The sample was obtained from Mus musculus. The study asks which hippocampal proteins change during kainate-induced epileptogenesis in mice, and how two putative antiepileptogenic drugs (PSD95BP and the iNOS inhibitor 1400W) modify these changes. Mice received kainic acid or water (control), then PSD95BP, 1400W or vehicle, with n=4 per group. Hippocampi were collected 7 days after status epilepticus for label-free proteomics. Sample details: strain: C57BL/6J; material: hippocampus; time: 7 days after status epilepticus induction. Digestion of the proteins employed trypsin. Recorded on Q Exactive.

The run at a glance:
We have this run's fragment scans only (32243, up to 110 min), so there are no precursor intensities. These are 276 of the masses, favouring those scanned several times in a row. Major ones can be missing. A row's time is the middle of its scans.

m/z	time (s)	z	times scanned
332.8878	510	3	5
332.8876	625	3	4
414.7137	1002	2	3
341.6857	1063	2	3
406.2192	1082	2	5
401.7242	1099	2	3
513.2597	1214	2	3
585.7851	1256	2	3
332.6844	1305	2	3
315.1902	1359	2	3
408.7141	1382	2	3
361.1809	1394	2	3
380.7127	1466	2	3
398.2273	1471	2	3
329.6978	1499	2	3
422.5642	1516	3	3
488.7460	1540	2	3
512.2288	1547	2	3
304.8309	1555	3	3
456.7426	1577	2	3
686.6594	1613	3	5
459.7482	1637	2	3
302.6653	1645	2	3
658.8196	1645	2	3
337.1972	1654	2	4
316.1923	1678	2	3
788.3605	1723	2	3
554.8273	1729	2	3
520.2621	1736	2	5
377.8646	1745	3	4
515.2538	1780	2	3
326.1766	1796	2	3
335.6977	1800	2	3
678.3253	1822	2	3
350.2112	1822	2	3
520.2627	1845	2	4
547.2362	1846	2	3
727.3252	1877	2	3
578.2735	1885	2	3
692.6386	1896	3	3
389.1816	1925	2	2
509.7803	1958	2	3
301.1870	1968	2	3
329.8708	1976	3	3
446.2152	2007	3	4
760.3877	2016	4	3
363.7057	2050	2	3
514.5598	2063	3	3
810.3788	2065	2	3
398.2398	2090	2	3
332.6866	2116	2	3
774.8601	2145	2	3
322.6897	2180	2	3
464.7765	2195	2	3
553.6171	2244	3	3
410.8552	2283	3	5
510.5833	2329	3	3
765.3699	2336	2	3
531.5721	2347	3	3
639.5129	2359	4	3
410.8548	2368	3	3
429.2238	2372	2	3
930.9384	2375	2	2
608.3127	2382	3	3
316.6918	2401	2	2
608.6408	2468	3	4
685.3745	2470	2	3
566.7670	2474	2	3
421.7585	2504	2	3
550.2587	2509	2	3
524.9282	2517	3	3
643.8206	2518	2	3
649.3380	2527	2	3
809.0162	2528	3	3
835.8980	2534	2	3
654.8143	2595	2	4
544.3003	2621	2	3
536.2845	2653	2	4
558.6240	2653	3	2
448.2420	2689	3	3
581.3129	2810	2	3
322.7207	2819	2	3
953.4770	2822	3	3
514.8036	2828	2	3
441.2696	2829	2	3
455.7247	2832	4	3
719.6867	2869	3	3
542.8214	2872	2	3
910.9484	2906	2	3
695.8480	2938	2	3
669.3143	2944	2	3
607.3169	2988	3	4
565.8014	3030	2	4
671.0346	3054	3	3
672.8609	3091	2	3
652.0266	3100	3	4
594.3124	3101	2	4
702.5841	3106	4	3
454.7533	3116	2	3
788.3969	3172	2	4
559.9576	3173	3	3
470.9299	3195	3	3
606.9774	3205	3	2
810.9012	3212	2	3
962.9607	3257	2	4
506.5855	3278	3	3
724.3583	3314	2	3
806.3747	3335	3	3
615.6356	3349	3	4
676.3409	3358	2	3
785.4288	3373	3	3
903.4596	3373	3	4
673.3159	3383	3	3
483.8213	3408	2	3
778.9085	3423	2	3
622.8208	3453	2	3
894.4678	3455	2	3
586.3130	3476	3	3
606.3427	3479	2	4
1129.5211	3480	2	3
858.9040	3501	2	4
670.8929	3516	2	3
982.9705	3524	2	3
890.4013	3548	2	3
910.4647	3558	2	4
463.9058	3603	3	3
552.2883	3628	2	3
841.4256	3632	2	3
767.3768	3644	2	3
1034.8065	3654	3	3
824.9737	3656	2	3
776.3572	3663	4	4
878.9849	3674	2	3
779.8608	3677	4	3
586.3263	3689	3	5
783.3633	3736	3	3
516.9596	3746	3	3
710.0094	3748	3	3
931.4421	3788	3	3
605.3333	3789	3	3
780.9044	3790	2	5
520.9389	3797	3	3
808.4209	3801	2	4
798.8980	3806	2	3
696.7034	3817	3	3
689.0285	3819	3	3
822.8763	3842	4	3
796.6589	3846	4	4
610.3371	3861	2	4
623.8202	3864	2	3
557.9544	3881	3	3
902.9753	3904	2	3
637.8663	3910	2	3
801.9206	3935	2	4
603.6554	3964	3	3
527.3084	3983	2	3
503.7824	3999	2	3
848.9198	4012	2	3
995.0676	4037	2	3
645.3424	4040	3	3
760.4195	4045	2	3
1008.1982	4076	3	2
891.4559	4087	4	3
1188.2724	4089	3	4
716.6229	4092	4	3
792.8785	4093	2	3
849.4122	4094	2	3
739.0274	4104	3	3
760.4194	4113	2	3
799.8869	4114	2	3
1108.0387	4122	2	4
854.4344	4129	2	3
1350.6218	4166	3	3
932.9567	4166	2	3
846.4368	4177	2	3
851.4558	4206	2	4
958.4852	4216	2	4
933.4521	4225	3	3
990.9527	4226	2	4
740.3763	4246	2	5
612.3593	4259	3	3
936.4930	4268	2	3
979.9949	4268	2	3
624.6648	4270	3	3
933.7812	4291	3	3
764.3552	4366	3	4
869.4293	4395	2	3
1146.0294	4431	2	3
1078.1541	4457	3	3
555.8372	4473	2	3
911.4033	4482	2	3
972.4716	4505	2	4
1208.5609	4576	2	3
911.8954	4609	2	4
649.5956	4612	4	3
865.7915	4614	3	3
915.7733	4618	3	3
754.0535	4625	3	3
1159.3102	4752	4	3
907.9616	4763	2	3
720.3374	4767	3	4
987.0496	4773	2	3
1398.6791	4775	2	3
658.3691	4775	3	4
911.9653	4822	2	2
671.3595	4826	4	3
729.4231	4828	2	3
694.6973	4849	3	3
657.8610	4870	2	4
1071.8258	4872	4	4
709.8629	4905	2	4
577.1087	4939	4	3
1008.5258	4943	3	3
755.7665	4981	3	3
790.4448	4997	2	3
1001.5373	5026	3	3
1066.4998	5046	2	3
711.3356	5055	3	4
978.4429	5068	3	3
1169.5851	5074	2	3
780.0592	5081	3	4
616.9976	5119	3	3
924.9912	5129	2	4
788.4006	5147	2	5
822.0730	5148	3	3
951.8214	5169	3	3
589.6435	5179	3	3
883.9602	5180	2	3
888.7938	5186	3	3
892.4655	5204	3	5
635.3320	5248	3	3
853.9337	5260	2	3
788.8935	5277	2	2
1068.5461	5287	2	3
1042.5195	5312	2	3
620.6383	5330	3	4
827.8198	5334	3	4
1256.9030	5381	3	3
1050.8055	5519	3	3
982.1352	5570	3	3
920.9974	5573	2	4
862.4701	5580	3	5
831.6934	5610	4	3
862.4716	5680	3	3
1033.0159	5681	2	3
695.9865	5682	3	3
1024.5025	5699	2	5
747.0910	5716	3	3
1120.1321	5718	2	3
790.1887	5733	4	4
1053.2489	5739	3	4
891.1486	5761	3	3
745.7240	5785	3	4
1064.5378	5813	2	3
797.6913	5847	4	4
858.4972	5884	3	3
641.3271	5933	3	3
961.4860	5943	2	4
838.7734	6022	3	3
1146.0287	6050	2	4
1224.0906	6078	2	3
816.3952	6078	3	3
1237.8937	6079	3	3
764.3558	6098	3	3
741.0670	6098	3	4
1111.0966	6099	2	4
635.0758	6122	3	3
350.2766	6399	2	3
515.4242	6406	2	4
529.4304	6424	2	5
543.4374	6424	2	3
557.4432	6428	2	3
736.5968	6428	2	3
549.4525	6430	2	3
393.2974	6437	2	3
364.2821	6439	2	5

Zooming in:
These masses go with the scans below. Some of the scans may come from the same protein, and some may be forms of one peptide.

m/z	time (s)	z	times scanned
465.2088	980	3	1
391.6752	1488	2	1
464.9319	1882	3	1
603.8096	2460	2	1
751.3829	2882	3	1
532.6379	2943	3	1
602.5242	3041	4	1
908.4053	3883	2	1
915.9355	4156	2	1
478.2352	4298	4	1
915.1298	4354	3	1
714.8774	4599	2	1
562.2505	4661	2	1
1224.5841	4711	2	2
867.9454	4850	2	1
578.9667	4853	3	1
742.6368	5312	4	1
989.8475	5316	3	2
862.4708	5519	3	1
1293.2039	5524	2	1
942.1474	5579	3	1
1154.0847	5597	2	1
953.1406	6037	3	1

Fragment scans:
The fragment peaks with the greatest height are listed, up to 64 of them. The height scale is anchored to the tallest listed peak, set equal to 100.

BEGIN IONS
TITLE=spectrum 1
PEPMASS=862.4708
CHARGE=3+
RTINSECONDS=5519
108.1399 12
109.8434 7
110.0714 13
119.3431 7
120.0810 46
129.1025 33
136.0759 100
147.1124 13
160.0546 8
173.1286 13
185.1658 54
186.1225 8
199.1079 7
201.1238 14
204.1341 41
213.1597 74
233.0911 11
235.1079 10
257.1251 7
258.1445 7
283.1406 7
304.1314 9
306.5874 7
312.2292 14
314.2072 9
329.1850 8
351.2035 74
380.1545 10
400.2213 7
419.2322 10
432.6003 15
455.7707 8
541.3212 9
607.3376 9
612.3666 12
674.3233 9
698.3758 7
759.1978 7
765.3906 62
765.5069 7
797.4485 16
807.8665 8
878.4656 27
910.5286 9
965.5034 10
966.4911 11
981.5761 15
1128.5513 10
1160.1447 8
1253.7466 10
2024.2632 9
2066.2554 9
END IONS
Sequences that fit:
1. VLVTGAAGQIAYSLLYSIGNGSVFGK - confident
Source protein: Malate dehydrogenase, cytoplasmic (Mdh1, P14152)
Explained peaks: immonium Y (136.0759); b2+ (213.1597); y3+ (351.2035); y8+ (765.3906); a2+ (185.1658); immonium F (120.0810); y2+ (204.1341); y1-H2O+ (129.1025); y9+ (878.4656); b9+ (797.4485); b11+ (981.5761); b3+ (312.2292); int(VT) (201.1238); int(VT-CO) (173.1286); y1+ (147.1124); b7+ (612.3666); int(AY) (235.1079); y11+ (1128.5513); y10+ (965.5034); b10+ (910.5286); int(LVT) (314.2072); y2-H2O+ (186.1225); int(AGQ) (257.1251); int(VTG) (258.1445)

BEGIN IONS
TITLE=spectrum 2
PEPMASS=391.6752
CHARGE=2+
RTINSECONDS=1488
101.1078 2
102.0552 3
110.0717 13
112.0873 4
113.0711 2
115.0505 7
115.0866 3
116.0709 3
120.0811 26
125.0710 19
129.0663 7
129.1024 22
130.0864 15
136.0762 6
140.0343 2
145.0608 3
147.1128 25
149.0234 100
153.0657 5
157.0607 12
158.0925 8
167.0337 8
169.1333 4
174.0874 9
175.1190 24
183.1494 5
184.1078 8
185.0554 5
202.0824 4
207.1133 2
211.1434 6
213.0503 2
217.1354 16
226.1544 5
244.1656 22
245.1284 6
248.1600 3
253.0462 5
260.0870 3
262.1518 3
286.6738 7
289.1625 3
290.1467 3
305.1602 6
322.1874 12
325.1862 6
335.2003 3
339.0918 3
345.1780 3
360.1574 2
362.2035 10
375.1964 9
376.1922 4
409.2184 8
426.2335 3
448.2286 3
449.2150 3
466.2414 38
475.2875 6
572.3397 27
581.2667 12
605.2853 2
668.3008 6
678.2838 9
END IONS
Sequences that fit:
1. NSDGSFR - confident
Source protein: Plasma membrane calcium-transporting ATPase 1 (Atp2b1, G5E829)
Explained peaks: y4+ (466.2414); immonium F (120.0811); y1+ (175.1190); y2+ (322.1874); y5+ (581.2667); a2+ (174.0874); y3+ (409.2184); y1-NH3+ (158.0925); y2-NH3+ (305.1602); y6+ (668.3008); b2-NH3+ (185.0554); b2+ (202.0824); immonium R-NH3 (112.0873); int(SDG) (260.0870); y4-H2O+ (448.2286); y4-NH3+ (449.2150)

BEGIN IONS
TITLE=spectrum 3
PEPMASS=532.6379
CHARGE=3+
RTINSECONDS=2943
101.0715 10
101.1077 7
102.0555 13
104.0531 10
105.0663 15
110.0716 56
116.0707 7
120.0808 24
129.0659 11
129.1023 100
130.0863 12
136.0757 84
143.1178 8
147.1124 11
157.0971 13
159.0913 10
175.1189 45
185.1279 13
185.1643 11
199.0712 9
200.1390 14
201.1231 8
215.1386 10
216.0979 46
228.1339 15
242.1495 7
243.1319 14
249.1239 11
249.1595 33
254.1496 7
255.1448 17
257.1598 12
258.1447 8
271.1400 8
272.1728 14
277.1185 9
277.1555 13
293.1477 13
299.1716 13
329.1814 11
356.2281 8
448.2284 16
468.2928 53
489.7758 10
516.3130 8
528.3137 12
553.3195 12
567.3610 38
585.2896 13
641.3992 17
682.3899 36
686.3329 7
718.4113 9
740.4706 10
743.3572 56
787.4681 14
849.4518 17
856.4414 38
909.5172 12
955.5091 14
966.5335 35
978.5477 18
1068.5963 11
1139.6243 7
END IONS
Sequences that fit:
1. KTNLALVIGTHSWR - confident
Source protein: Sodium/calcium exchanger 2 (Slc8a2, Q8K596)
Explained peaks: y6+ (743.3572); immonium H (110.0716); y1+ (175.1189); y7+ (856.4414); b6+ (641.3992); y3+ (448.2284); y8+ (955.5091); y4++ (293.1477); y4+ (585.2896); int(NLA) (299.1716); b5+ (528.3137); y9+ (1068.5963); int(TNL) (329.1814); immonium W (159.0913); b7+ (740.4706); a1+ (101.1077); y10+ (1139.6243); y5+ (686.3329)

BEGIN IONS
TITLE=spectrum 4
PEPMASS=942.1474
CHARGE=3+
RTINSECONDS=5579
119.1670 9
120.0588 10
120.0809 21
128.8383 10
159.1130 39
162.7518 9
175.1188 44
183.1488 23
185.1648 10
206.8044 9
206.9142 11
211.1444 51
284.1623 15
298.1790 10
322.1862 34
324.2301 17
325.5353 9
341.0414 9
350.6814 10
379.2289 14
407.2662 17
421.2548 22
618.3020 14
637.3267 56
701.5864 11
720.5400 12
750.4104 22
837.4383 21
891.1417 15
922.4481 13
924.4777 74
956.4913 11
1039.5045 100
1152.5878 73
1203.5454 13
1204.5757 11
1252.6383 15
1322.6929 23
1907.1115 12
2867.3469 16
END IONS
Sequences that fit:
1. SVPLLTSLSEDC[Carbamidomethyl]SLAVLDSSLSEVFR - probable
Source protein: Methylosome protein WDR77 (Wdr77, Q99J09)
Explained peaks: y9+ (1039.5045); y8+ (924.4777); y10+ (1152.5878); y5+ (637.3267); int(PL) (211.1444); y1+ (175.1188); a2+ (159.1130); y2+ (322.1862); y12+ (1322.6929); int(PL-CO) (183.1488); y6+ (750.4104); y3+ (421.2548); y7+ (837.4383); immonium F (120.0809); int(PLL) (324.2301); b3+ (284.1623); b4-H2O+ (379.2289)

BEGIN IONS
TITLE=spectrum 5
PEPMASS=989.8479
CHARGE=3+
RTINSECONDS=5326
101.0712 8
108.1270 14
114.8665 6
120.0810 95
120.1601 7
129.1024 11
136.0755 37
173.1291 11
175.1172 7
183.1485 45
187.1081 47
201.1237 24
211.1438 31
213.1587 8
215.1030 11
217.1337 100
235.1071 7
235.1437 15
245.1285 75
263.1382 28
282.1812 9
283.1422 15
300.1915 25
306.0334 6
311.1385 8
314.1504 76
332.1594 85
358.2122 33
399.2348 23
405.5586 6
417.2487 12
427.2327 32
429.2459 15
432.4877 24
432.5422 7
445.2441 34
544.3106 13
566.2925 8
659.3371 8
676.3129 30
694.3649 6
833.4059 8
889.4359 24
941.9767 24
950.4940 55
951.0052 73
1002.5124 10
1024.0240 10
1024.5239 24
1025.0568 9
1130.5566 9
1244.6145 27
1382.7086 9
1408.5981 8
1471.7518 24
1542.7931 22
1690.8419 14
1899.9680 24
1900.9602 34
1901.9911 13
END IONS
Sequences that fit:
1. DVPFSIVYFPLFANLNQLGRPSSEEK - probable
Source protein: Mitochondrial glutamate carrier 1 (Slc25a22, Q9D6M3)
Explained peaks: immonium F (120.0810); int(PFS) (332.1594); int(PFS-H2O) (314.1504); y17++ (950.4940); a2+ (187.1081); immonium Y (136.0755); y17+ iso1 (1900.9602); int(PFSI) (445.2441); int(FPL) (358.2122); y6+ (676.3129); y11+ (1244.6145); int(SIV) (300.1915); y13+ (1471.7518); y8+ (889.4359); y17+ (1899.9680); y17-NH3++ (941.9767); y18++ iso1 (1024.5239); y14+ (1542.7931); int(PLFA) (429.2459); int(PFSIV) (544.3106); y1-H2O+ (129.1024); b2+ (215.1030); y18++ (1024.0240); y9+ (1002.5124); int(SIV-H2O) (282.1812); immonium Q (101.0712); b6+ (659.3371)

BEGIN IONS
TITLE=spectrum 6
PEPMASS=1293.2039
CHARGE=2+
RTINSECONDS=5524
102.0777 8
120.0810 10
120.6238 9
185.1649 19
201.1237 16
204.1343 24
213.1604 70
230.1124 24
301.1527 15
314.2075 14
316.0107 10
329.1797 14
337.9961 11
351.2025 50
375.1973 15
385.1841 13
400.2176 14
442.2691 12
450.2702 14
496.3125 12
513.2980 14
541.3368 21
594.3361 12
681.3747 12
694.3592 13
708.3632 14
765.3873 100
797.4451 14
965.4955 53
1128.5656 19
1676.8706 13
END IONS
The same neutral mass as scan 1, in a different charge state and at about the same time. Recurring here: that scan's b2+, b9+, y2+, y3+, y8+, y10+ and y11+.
Sequences that fit:
1. VLVTGAAGQIAYSLLYSIGNGSVFGK - probable
Source protein: Malate dehydrogenase, cytoplasmic (Mdh1, P14152)
Explained peaks: y8+ (765.3873); b2+ (213.1604); y10+ (965.4955); y3+ (351.2025); y2+ (204.1343); int(TGA) (230.1124); b6+ (541.3368); y11+ (1128.5656); a2+ (185.1649); int(VT) (201.1237); int(TGAA) (301.1527); int(LVT) (314.2075); b9+ (797.4451); int(VTGA) (329.1797); y7+ (708.3632); y4+ (450.2702); y6+ (594.3361); immonium F (120.0810)

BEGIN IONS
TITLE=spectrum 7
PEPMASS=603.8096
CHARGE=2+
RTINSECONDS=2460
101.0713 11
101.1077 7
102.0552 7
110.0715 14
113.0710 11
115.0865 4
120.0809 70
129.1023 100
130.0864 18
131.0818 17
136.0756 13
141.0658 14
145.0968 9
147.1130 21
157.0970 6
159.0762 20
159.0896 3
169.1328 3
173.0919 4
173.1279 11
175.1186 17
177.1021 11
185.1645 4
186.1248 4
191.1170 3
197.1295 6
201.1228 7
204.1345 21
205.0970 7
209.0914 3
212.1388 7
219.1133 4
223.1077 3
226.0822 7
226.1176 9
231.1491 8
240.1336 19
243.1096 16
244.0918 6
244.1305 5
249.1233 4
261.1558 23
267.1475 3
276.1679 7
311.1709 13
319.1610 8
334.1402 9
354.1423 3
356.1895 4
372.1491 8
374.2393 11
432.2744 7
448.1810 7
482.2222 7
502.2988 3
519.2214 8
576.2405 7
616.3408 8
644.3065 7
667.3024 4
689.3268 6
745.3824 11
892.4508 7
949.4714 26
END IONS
Sequences that fit:
1. GTVGFENQINK - confident
Source protein: Glutamate decarboxylase 1 (Gad1, P48318)
Explained peaks: y1-H2O+ (129.1023); immonium F (120.0809); y8+ (949.4714); y2+ (261.1558); y1+ (147.1130); b2+ (159.0762); b3-H2O+ (240.1336); y1-NH3+ (130.0864); a2+ (131.0818); b2-H2O+ (141.0658); y6+ (745.3824); y3+ (374.2393); immonium Q (101.0713); int(GFE) (334.1402); int(ENQ) (372.1491); y5+ (616.3408); int(FENQ) (519.2214); immonium E (102.0552); y7+ (892.4508); int(GFEN) (448.1810); immonium K (101.1077); y2-NH3+ (244.1305); int(NQI) (356.1895); int(ENQ-H2O) (354.1423); y4+ (502.2988)

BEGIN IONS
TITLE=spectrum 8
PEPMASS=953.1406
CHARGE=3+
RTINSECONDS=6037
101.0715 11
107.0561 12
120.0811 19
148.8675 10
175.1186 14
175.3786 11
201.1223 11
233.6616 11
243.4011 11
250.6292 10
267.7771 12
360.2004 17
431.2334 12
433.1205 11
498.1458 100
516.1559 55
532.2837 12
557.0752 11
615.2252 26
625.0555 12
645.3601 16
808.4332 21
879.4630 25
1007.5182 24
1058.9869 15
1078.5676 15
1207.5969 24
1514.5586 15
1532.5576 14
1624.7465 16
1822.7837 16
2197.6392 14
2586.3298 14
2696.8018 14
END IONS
Sequences that fit:
1. C[Carbamidomethyl]GMTTVLTLTGVSSLEEAQAYLTAGQR - probable
Source protein: Chronophin (Pdxp, P60487)
Explained peaks: y8+ (879.4630); y11+ (1207.5969); y9+ (1007.5182); y7+ (808.4332); y3+ (360.2004); y6+ (645.3601); y10+ (1078.5676); y1+ (175.1186); y4+ (431.2334); y5+ (532.2837); immonium Q (101.0715)

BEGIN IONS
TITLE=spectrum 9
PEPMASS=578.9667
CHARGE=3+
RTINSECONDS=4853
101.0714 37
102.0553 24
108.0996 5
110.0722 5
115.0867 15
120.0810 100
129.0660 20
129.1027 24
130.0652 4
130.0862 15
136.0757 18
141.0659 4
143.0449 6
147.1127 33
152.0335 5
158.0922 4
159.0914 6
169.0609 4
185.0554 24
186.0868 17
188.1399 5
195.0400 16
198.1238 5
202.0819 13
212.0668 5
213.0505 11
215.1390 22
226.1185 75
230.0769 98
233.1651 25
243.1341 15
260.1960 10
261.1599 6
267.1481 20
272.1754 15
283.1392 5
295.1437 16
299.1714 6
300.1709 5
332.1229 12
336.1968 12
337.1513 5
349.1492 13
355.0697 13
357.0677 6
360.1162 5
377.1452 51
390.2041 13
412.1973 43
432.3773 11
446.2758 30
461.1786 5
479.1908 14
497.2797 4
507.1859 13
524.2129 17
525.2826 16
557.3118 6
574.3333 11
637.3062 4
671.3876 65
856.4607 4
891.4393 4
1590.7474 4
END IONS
Sequences that fit:
1. DNFFIELGQPQWLK - confident
Source protein: Sodium/calcium exchanger 2 (Slc8a2, Q8K596)
Explained peaks: immonium F (120.0810); b2+ (230.0769); int(QP) (226.1185); y5+ (671.3876); b3+ (377.1452); int(PQW) (412.1973); immonium Q (101.0714); y1+ (147.1127); y3+ (446.2758); int(FI-CO) (233.1651); y1-H2O+ (129.1027); immonium E (102.0553); int(IE-CO) (215.1390); int(FF-CO) (267.1481); b4+ (524.2129); int(GQ) (186.0868); int(PQWL) (525.2826); int(FF) (295.1437); int(IE) (243.1341); y1-NH3+ (130.0862); int(WL-CO) (272.1754); a3+ (349.1492); int(FIE) (390.2041); b4-NH3+ (507.1859); a2+ (202.0819); y5++ (336.1968); b2-NH3+ (213.0505); y4+ (574.3333); y2+ (260.1960); int(FI) (261.1599); immonium W (159.0914); int(LGQ) (299.1714); y4-NH3+ (557.3118); b3-NH3+ (360.1162); int(WL) (300.1709); b2-H2O+ (212.0668); int(QP-CO) (198.1238); int(GQP) (283.1392); y7+ (856.4607); int(GQ-CO) (158.0922)

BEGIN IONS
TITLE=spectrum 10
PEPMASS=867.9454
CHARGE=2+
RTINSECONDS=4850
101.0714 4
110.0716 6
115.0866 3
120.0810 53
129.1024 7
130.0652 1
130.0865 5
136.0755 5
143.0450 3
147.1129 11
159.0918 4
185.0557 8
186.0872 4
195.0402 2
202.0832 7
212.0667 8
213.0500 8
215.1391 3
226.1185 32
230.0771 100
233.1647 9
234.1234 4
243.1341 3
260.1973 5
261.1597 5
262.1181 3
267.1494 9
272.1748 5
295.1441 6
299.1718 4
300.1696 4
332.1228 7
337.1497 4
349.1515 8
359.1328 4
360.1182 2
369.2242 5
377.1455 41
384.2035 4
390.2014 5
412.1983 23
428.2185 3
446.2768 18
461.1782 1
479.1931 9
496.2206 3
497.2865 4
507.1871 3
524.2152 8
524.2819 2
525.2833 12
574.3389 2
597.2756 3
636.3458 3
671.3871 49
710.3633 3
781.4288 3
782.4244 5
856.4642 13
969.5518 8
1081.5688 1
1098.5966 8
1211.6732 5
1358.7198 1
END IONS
Same neutral mass as scan 9, in a different charge state and at about the same time. The peaks in common include that scan's b3+, b4+, y1+, y2+, y3+, y4+, y5+ and y7+.
Sequences that fit:
1. DNFFIELGQPQWLK - confident
Source protein: Sodium/calcium exchanger 2 (Slc8a2, Q8K596)
Explained peaks: b2+ (230.0771); immonium F (120.0810); y5+ (671.3871); b3+ (377.1455); int(QP) (226.1185); int(PQW) (412.1983); y3+ (446.2768); y7+ (856.4642); int(PQWL) (525.2833); y1+ (147.1129); int(FI-CO) (233.1647); int(FF-CO) (267.1494); y9+ (1098.5966); b2-H2O+ (212.0667); b2-NH3+ (213.0500); y8+ (969.5518); b4+ (524.2152); a3+ (349.1515); y1-H2O+ (129.1024); a2+ (202.0832); int(FF) (295.1441); y1-NH3+ (130.0865); y2+ (260.1973); int(WL-CO) (272.1748); y10+ (1211.6732); int(FIE) (390.2014); int(FI) (261.1597); y6-NH3+ (782.4244); int(NF-CO) (234.1234); int(LGQ) (299.1718); int(WL) (300.1696); int(GQ) (186.0872); immonium Q (101.0714); immonium W (159.0918); b3-H2O+ (359.1328); int(IE-CO) (215.1391); b4-NH3+ (507.1871); int(NF) (262.1181); int(IE) (243.1341); a4+ (496.2206); b3-NH3+ (360.1182); y4+ (574.3389); y9-NH3+ (1081.5688)

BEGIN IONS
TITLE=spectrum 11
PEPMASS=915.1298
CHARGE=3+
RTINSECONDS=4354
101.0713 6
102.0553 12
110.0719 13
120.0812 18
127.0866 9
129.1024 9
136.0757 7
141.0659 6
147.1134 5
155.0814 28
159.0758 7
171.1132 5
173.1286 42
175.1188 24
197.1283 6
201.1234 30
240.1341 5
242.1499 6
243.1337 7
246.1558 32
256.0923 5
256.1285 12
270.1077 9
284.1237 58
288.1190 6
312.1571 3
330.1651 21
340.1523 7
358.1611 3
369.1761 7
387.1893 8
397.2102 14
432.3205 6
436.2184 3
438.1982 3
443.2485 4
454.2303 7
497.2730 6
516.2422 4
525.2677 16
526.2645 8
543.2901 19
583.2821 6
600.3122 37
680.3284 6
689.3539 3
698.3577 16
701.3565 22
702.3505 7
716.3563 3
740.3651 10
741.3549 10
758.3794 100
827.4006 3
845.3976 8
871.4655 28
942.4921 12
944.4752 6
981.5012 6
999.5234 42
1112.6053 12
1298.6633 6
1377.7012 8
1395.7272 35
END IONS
Sequences that fit:
1. SIELDGTFVGTEVPGELGALGTGPAEAR - confident
Source protein: Sodium/calcium exchanger 2 (Slc8a2, Q8K596)
Explained peaks: y8+ (758.3794); int(PGE) (284.1237); y11+ (999.5234); a2+ (173.1286); y6+ (600.3122); y15+ (1395.7272); y2+ (246.1558); b2+ (201.1234); int(PG) (155.0814); y9+ (871.4655); y1+ (175.1188); y7+ (701.3565); b3+ (330.1651); y5+ (543.2901); immonium F (120.0812); y15++ (698.3577); y5-H2O+ (525.2677); int(PGEL) (397.2102); y12+ (1112.6053); int(TGP) (256.1285); immonium E (102.0553); y10+ (942.4921); y8-NH3+ (741.3549); y8-H2O+ (740.3651); int(PG-CO) (127.0866); int(GTE-H2O) (270.1077); int(LDGT) (387.1893); y15-H2O+ (1377.7012); y5-NH3+ (526.2645); b8-H2O+ (845.3976); int(IE) (243.1337); int(ELD-H2O) (340.1523); int(PGELG) (454.2303); int(GT) (159.0758); int(PAEA) (369.1761); int(GT-H2O) (141.0659); y11-H2O+ (981.5012); int(VP) (197.1283); b9-H2O+ (944.4752); y6-NH3+ (583.2821); int(GTE) (288.1190); y14+ (1298.6633); int(LGA) (242.1499); int(LG) (171.1132); b4+ (443.2485); b7+ (716.3563); int(ELD) (358.1611); y15-H2O++ (689.3539); b3-H2O+ (312.1571)

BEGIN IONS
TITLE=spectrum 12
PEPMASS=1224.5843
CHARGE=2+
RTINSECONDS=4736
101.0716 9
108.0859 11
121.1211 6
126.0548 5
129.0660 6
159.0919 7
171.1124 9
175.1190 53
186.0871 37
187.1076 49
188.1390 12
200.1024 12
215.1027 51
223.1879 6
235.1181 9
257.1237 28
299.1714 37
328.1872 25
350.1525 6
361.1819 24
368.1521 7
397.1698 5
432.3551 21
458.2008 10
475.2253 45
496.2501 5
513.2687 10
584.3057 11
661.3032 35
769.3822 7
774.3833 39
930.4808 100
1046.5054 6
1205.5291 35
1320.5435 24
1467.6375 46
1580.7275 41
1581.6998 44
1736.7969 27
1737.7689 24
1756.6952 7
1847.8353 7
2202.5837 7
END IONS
Sequences that fit:
1. DVLGQAQGVLFDC[Carbamidomethyl]DGVLWNGER - confident
Source protein: Chronophin (Pdxp, P60487)
Explained peaks: y8+ (930.4808); y1+ (175.1190); b2+ (215.1027); a2+ (187.1076); y12+ (1467.6375); y4+ (475.2253); y13+ (1580.7275); y6+ (774.3833); int(GQ) (186.0871); int(LGQ) (299.1714); y5+ (661.3032); y10+ (1205.5291); int(GQA) (257.1237); y15+ (1736.7969); b3+ (328.1872); y3+ (361.1819); y11+ (1320.5435); int(QA) (200.1024); b6+ (584.3057); b5+ (513.2687); y4-NH3+ (458.2008); immonium Q (101.0716); int(LG) (171.1124); y16-NH3+ (1847.8353); immonium W (159.0919); b8+ (769.3822); b5-NH3+ (496.2501)

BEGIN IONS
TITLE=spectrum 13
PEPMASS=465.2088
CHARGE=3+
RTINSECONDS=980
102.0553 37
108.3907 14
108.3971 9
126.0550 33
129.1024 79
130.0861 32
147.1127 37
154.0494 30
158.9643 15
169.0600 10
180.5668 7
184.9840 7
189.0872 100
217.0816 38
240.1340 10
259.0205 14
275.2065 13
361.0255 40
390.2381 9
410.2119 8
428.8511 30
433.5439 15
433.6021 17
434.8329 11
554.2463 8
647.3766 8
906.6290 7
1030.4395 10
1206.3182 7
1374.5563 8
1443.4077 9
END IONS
Sequences that fit:
1. SEEGGDGDEKDKK - confident
Source protein: Plasma membrane calcium-transporting ATPase 1 (Atp2b1, G5E829)
Explained peaks: a2+ (189.0872); y1-H2O+ (129.1024); b2+ (217.0816); immonium E (102.0553); y1+ (147.1127); y1-NH3+ (130.0861); y2+ (275.2065); y3+ (390.2381); y7++ (410.2119); y5+ (647.3766)

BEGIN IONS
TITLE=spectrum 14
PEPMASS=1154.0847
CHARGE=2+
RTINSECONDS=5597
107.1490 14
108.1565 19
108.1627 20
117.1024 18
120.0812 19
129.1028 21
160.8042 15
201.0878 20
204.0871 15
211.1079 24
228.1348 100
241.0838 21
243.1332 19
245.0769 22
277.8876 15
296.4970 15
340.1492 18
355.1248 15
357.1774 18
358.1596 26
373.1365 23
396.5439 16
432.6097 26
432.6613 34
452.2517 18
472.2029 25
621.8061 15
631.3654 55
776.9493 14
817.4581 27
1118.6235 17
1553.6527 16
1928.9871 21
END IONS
Sequences that fit:
1. VQEDLEAEFQSLTSVLEELK - probable
Source protein: Fibronectin type III and SPRY domain-containing protein 1 (Fsd1, Q7TPM6)
Explained peaks: b2+ (228.1348); y5+ (631.3654); y7+ (817.4581); int(EDL) (358.1596); b4+ (472.2029); b2-NH3+ (211.1079); int(QED) (373.1365); y1-H2O+ (129.1028); immonium F (120.0812); b3+ (357.1774); b3-NH3+ (340.1492); y10+ (1118.6235); int(QED-H2O) (355.1248)

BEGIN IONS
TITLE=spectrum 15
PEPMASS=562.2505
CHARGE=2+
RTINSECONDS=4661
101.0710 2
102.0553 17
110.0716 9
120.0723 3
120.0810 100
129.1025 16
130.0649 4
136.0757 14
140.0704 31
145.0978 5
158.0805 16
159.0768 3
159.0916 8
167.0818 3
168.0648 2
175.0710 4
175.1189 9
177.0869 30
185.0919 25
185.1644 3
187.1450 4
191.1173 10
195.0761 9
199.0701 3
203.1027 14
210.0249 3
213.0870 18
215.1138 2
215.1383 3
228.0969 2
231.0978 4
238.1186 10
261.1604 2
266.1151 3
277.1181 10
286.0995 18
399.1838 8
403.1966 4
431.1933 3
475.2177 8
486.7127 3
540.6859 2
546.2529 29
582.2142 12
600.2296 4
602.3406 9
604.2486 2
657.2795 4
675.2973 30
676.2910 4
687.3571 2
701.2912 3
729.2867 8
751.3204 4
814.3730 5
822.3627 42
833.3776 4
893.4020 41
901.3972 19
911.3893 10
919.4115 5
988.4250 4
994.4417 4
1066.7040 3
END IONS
Sequences that fit: no reliable match

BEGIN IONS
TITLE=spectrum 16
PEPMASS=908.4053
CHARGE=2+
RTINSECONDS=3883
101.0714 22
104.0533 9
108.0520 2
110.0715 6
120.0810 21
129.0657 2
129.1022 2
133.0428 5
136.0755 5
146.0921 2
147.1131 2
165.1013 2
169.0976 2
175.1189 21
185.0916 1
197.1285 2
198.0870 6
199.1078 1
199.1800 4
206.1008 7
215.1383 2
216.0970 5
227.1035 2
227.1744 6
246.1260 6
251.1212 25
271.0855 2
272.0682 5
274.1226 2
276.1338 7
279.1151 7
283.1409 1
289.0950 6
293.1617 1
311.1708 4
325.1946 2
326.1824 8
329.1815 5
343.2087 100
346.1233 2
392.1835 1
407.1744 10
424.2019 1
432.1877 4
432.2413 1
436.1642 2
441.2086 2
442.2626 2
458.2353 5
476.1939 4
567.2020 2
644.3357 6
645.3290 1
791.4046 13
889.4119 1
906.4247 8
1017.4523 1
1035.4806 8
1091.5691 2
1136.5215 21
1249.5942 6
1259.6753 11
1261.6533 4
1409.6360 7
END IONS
Sequences that fit:
1. MFQC[Carbamidomethyl]ITEDFSVDPAR - confident
Source protein: Chronophin (Pdxp, P60487)
Explained peaks: y3+ (343.2087); a2+ (251.1212); immonium Q (101.0714); y1+ (175.1189); y10+ (1136.5215); immonium F (120.0810); y7+ (791.4046); b3+ (407.1744); immonium M (104.0533); y3-NH3+ (326.1824); y8+ (906.4247); y9+ (1035.4806); y12+ (1409.6360); b2+ (279.1151); int(FQ) (276.1338); int(QC[Carbamidomethyl]) (289.0950); int(C[Carbamidomethyl]I-CO) (246.1260); y11+ (1249.5942); y6+ (644.3357); y4+ (458.2353); immonium C(cam) (133.0428); y4-NH3+ (441.2086); b4+ (567.2020); int(FQC[Carbamidomethyl]) (436.1642); int(TED) (346.1233); int(C[Carbamidomethyl]I) (274.1226); int(PA) (169.0976); int(IT) (215.1383); int(IT-H2O) (197.1285); y8-NH3+ (889.4119)

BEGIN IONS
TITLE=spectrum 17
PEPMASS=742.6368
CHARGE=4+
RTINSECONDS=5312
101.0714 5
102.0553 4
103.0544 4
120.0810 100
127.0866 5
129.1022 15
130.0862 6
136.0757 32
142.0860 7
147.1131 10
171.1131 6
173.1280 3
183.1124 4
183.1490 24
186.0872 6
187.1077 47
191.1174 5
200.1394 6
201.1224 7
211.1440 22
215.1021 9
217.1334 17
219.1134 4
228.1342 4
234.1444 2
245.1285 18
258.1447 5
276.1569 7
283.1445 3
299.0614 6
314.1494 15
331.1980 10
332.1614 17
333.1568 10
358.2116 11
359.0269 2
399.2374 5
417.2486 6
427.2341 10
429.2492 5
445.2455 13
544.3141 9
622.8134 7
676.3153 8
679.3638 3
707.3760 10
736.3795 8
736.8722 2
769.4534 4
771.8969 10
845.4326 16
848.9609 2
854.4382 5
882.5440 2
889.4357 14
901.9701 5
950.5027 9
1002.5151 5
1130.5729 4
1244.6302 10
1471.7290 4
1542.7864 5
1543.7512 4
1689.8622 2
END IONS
Same neutral mass as scan 5, in a different charge state and at about the same time. The peaks in common include scan 5's b2+, y6+, y8+, y9+, y11+, y13+, y14+ and y17++.
Sequences that fit:
1. DVPFSIVYFPLFANLNQLGRPSSEEK - confident
Source protein: Mitochondrial glutamate carrier 1 (Slc25a22, Q9D6M3)
Explained peaks: immonium F (120.0810); a2+ (187.1077); immonium Y (136.0757); int(PL-CO) (183.1490); int(PL) (211.1440); int(PF) (245.1285); int(PF-CO) (217.1334); int(PFS) (332.1614); y15++ (845.4326); int(PFS-H2O) (314.1494); y1-H2O+ (129.1022); y8+ (889.4357); int(PFSI) (445.2455); int(FPL) (358.2116); int(FAN) (333.1568); y11+ (1244.6302); int(PFSIVY) (707.3760); y1+ (147.1131); y14++ (771.8969); b2+ (215.1021); y17++ (950.5027); int(PFSIV) (544.3141); y6+ (676.3153); y13++ (736.3795); y2+ (276.1569); int(SI) (201.1224); y11++ (622.8134); int(AN) (186.0872); y1-NH3+ (130.0862); int(NL-CO) (200.1394); int(LG) (171.1131); int(FA-CO) (191.1174); y9+ (1002.5151); immonium Q (101.0714); y2-H2O+ (258.1447); y16++ (901.9701); int(PLFA) (429.2492); y14+ (1542.7864); int(NL) (228.1342); int(SI-H2O) (183.1124); int(FA) (219.1134); y13+ (1471.7290); immonium E (102.0553); y10+ (1130.5729); int(SI-CO) (173.1280); y12++ (679.3638); y15+ (1689.8622)

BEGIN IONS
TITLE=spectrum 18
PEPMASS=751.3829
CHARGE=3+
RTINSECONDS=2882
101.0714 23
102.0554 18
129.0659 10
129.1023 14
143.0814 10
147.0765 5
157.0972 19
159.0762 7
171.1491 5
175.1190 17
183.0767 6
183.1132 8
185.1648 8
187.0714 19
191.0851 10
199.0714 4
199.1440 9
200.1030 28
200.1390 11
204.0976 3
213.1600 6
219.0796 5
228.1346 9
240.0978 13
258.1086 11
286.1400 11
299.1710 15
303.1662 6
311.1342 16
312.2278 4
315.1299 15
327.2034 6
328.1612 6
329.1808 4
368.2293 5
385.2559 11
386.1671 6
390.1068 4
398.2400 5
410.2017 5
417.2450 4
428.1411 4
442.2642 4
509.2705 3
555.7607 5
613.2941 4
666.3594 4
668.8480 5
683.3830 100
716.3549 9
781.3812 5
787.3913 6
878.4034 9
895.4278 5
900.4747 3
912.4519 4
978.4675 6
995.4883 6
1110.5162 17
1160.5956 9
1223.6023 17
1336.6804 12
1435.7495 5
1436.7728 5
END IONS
Sequences that fit:
1. AEGISVEMVIVEDDSAFTVLK - probable
Source protein: Triokinase/FMN cyclase (Tkfc, Q8VC30)
Explained peaks: y11+ (1223.6023); y1-H2O+ (129.1023); b3-H2O+ (240.0978); y12+ (1336.6804); b3+ (258.1086); y9-NH3+ (978.4675); b2-H2O+ (183.0767); y9+ (995.4883); y13+ (1435.7495); y12++ (668.8480)

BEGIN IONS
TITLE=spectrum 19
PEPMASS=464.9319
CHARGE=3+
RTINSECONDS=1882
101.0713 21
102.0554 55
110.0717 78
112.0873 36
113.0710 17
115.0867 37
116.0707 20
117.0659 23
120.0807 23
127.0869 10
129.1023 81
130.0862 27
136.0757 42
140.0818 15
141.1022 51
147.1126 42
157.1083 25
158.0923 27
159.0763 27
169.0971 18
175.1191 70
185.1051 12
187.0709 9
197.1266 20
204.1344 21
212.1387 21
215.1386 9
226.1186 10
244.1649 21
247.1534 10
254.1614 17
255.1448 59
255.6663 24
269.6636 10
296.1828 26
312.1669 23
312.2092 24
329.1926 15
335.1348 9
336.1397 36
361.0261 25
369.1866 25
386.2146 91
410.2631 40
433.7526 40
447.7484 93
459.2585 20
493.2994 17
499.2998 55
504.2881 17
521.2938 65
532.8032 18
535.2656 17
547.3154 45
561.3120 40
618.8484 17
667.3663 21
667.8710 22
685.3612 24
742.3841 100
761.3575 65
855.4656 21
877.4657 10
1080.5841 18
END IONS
Sequences that fit:
1. RRPQIGGELGGPR - confident
Source protein: Sodium/calcium exchanger 2 (Slc8a2, Q8K596)
Explained peaks: y8+ (742.3841); b8++ (447.7484); y4+ (386.2146); y1+ (175.1191); b4-NH3+ (521.2938); y2-NH3+ (255.1448); y5+ (499.2998); immonium E (102.0554); b3+ (410.2631); b11++ (561.3120); immonium R-NH3 (112.0873); y1-NH3+ (158.0923); int(GE-CO) (159.0763); b2-NH3+ (296.1828); b2++ (157.1083); y4-NH3+ (369.1866); y7+ (685.3612); y3-NH3+ (312.1669); immonium Q (101.0713); y9+ (855.4656); p-NH3+++ (459.2585); y11+ (1080.5841); b10++ (532.8032); b9++ (504.2881); y12++ (618.8484); y2-H2O+ (254.1614); y3+ (329.1926); b4++ (269.6636); int(PQ) (226.1186); b8-NH3+ (877.4657); int(GE) (187.0709)

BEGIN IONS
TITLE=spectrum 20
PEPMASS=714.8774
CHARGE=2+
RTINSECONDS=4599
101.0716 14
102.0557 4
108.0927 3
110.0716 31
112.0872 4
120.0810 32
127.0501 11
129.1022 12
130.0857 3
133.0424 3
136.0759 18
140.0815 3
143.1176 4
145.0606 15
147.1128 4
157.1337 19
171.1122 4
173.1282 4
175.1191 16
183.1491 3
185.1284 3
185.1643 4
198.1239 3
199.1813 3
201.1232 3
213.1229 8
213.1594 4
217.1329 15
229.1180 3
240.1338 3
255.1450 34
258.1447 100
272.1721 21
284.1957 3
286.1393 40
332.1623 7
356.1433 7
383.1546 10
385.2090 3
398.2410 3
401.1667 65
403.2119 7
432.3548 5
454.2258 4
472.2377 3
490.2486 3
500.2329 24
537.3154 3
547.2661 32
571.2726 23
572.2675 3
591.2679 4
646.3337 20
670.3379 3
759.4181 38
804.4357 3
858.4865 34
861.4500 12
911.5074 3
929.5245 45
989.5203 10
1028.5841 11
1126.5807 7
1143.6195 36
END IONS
Sequences that fit:
1. [Carbamidomethyl]-DLDVAVLVGSMPR - likely
Source protein: Malate dehydrogenase, cytoplasmic (Mdh1, P14152), if the peptide is right
Explained peaks: a2+ (258.1447); b3+ (401.1667); y9+ (929.5245); b2+ (286.1393); y7+ (759.4181); y11+ (1143.6195); y8+ (858.4865); y2-NH3+ (255.1450); y5+ (547.2661); b4+ (500.2329); b5+ (571.2726); y2+ (272.1721); y6+ (646.3337); y1+ (175.1191); a1+ (145.0606); y10+ (1028.5841); b3-H2O+ (383.1546); y3+ (403.2119); int(VL) (213.1594); int(VA) (171.1122); immonium R-NH3 (112.0872); int(VL-CO) (185.1643); int(VA-CO) (143.1176); int(LD) (229.1180); int(LD-CO) (201.1232); b6+ (670.3379); y4+ (490.2486); int(AVL) (284.1957); y9-H2O+ (911.5074); int(DVAV) (385.2090); y4-H2O+ (472.2377)

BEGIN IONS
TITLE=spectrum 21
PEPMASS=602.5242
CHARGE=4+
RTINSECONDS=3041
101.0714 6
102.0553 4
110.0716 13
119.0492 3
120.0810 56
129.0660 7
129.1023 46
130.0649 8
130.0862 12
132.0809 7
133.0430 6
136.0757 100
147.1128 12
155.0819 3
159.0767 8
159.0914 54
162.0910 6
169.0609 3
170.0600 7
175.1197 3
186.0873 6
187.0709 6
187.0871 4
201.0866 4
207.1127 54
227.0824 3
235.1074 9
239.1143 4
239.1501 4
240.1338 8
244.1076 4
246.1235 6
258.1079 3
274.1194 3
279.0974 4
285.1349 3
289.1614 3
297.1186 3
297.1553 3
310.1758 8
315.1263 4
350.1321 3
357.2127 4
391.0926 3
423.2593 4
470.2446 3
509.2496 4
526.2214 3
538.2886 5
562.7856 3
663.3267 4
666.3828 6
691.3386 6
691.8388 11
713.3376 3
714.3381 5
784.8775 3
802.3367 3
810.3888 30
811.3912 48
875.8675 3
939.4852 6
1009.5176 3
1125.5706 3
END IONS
Sequences that fit:
1. AYDATTHFETTC[Carbamidomethyl]DDIKDIYK - probable
Source protein: Rab GDP dissociation inhibitor beta (Gdi2, Q61598)
Explained peaks: immonium Y (136.0757); immonium F (120.0810); a2+ (207.1127); y1-H2O+ (129.1023); immonium H (110.0716); y1-NH3+ (130.0862); y1+ (147.1128); b2+ (235.1074); y2+ (310.1758); int(DA-CO) (159.0767); int(DA) (187.0709); immonium C(cam) (133.0430); y5+ (666.3828); y4+ (538.2886); y3+ (423.2593); immonium E (102.0553); int(TH) (239.1143); int(YD) (279.0974); int(DIK) (357.2127); int(C[Carbamidomethyl]DD) (391.0926); int(HF) (285.1349); y8+ (1009.5176); b3+ (350.1321)
Apparently also in the isolation window: FSWGAEGQKPGFGYGGR, 3+, precursor 600.95. Ions: y1+ (175.1197); y3+ (289.1614); y5+ (509.2496); y7+ (713.3376); y8+ (810.3888)

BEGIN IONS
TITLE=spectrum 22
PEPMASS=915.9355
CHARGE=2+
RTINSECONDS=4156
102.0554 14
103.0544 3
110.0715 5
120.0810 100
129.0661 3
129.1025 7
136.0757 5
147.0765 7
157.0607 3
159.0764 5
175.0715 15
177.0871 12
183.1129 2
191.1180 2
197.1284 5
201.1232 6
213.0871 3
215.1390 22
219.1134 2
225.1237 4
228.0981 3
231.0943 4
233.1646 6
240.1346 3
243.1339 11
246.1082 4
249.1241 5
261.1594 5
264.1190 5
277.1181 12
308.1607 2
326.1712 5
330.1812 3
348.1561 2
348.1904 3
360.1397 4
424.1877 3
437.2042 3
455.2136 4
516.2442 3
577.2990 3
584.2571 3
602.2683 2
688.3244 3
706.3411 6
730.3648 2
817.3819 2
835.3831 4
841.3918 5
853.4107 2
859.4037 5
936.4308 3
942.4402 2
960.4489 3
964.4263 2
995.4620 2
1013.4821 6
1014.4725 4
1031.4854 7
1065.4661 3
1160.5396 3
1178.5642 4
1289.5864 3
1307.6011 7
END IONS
Sequences that fit:
1. ELTEEKETAFEFLSSA - confident
Source protein: Malate dehydrogenase, cytoplasmic (Mdh1, P14152)
Explained peaks: immonium F (120.0810); a2+ (215.1390); int(SS) (175.0715); a1+ (102.0554); int(FE) (277.1181); y2+ (177.0871); b2+ (243.1339); int(SS-CO) (147.0765); b11+ (1307.6011); b9+ (1031.4854); int(FL-CO) (233.1646); b9-H2O+ (1013.4821); int(LS) (201.1232); y3+ (264.1190); int(FE-CO) (249.1241); b7-H2O+ (841.3918); b3-H2O+ (326.1712); b7+ (859.4037); int(FL) (261.1594); y2-H2O+ (159.0764); y3-H2O+ (246.1082); b4-H2O+ (455.2136); int(TEE) (360.1397); b10+ (1178.5642); b9-NH3+ (1014.4725); b2-H2O+ (225.1237); b10-H2O+ (1160.5396); int(FLS) (348.1904); b8+ (960.4489); b11-H2O+ (1289.5864); int(SS-H2O) (157.0607); int(FEF) (424.1877); b5-H2O+ (584.2571); int(FLS-H2O) (330.1812); b9++ (516.2442); int(AF) (219.1134); b5+ (602.2683); y8-H2O+ (853.4107); int(AF-CO) (191.1180); int(LS-H2O) (183.1129); b6+ (730.3648); int(AFE) (348.1561); b8-H2O+ (942.4402)

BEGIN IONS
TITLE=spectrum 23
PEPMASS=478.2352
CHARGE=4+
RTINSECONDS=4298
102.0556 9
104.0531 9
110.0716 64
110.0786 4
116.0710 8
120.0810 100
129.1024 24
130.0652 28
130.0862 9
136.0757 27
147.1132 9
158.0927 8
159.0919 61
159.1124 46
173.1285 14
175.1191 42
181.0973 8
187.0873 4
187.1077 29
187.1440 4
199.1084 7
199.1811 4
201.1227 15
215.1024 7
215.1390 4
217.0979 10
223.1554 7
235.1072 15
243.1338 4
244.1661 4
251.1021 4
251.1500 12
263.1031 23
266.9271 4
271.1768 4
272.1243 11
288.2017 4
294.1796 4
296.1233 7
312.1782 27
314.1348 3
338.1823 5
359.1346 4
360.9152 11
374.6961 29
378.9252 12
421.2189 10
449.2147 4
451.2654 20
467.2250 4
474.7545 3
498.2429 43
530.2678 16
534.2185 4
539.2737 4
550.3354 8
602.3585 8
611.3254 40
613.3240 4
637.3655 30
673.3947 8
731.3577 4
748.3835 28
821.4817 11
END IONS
Sequences that fit:
1. FDVGDWLESIHLGEHR - confident
Source protein: SH3 and multiple ankyrin repeat domains protein 3 (Shank3, Q4ACU6)
Explained peaks: immonium F (120.0810); immonium H (110.0716); immonium W (159.0919); y4+ (498.2429); y1+ (175.1191); y5+ (611.3254); y6++ (374.6961); int(DV-CO) (187.1077); y6+ (748.3835); y2+ (312.1782); b2+ (263.1031); int(SIHL) (451.2654); y9-H2O++ (530.2678); int(SI) (201.1227); a2+ (235.1072); int(SI-CO) (173.1285); int(IH) (251.1500); int(DVG) (272.1243); immonium E (102.0556); y1-NH3+ (158.0927); int(IH-CO) (223.1554); int(DV) (215.1024); int(SIH) (338.1823); y6-NH3+ (731.3577); b5+ (534.2185); y9++ (539.2737); int(LE) (243.1338); int(ESIH) (467.2250); int(GDW) (359.1346); int(LE-CO) (215.1390); y8++ (474.7545)

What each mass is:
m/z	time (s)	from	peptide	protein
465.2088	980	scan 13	SEEGGDGDEKDKK	Atp2b1
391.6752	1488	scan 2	NSDGSFR	Atp2b1
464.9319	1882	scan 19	RRPQIGGELGGPR	Slc8a2
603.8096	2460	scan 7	GTVGFENQINK	Gad1
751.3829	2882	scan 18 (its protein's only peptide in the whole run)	AEGISVEMVIVEDDSAFTVLK	Tkfc (rests on one peptide)
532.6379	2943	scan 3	KTNLALVIGTHSWR	Slc8a2
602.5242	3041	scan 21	AYDATTHFETTC[Carbamidomethyl]DDIKDIYK	Gdi2
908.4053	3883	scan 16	MFQC[Carbamidomethyl]ITEDFSVDPAR	Pdxp
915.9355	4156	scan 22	ELTEEKETAFEFLSSA	Mdh1
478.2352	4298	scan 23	FDVGDWLESIHLGEHR	Shank3
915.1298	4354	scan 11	SIELDGTFVGTEVPGELGALGTGPAEAR	Slc8a2
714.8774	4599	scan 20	[Carbamidomethyl]-DLDVAVLVGSMPR (uncertain)	Mdh1, if the peptide is right
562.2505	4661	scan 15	unknown	-
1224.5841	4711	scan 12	DVLGQAQGVLFDC[Carbamidomethyl]DGVLWNGER	Pdxp
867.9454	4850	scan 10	DNFFIELGQPQWLK	Slc8a2
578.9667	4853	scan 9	DNFFIELGQPQWLK	Slc8a2
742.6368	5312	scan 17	DVPFSIVYFPLFANLNQLGRPSSEEK	Slc25a22
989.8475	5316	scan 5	DVPFSIVYFPLFANLNQLGRPSSEEK	Slc25a22
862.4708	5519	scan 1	VLVTGAAGQIAYSLLYSIGNGSVFGK	Mdh1
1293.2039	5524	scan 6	VLVTGAAGQIAYSLLYSIGNGSVFGK	Mdh1
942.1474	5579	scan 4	SVPLLTSLSEDC[Carbamidomethyl]SLAVLDSSLSEVFR	Wdr77
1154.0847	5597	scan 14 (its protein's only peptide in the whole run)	VQEDLEAEFQSLTSVLEELK	Fsd1 (rests on one peptide)
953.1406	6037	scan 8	C[Carbamidomethyl]GMTTVLTLTGVSSLEEAQAYLTAGQR	Pdxp

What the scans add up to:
- Scans 1, 6 and 22: 2 peptides of Malate dehydrogenase, cytoplasmic (Mdh1, P14152). These scans cover residues 7-32 and 319-334 of its 334 residues. Scan 20 may belong here too.
- Scans 2 and 13: 2 peptides of Plasma membrane calcium-transporting ATPase 1 (Atp2b1, G5E829). These scans cover residues 338-350 and 591-597 of its 1220 residues.
- Scans 3, 9, 10, 11 and 19: 4 peptides of Sodium/calcium exchanger 2 (Slc8a2, Q8K596). These scans cover residues 279-306, 605-618, 679-692 and 877-889 of its 921 residues.
- Scans 8, 12 and 16: 3 peptides of Chronophin (Pdxp, P60487). These scans cover residues 14-35, 214-228 and 246-272 of its 292 residues.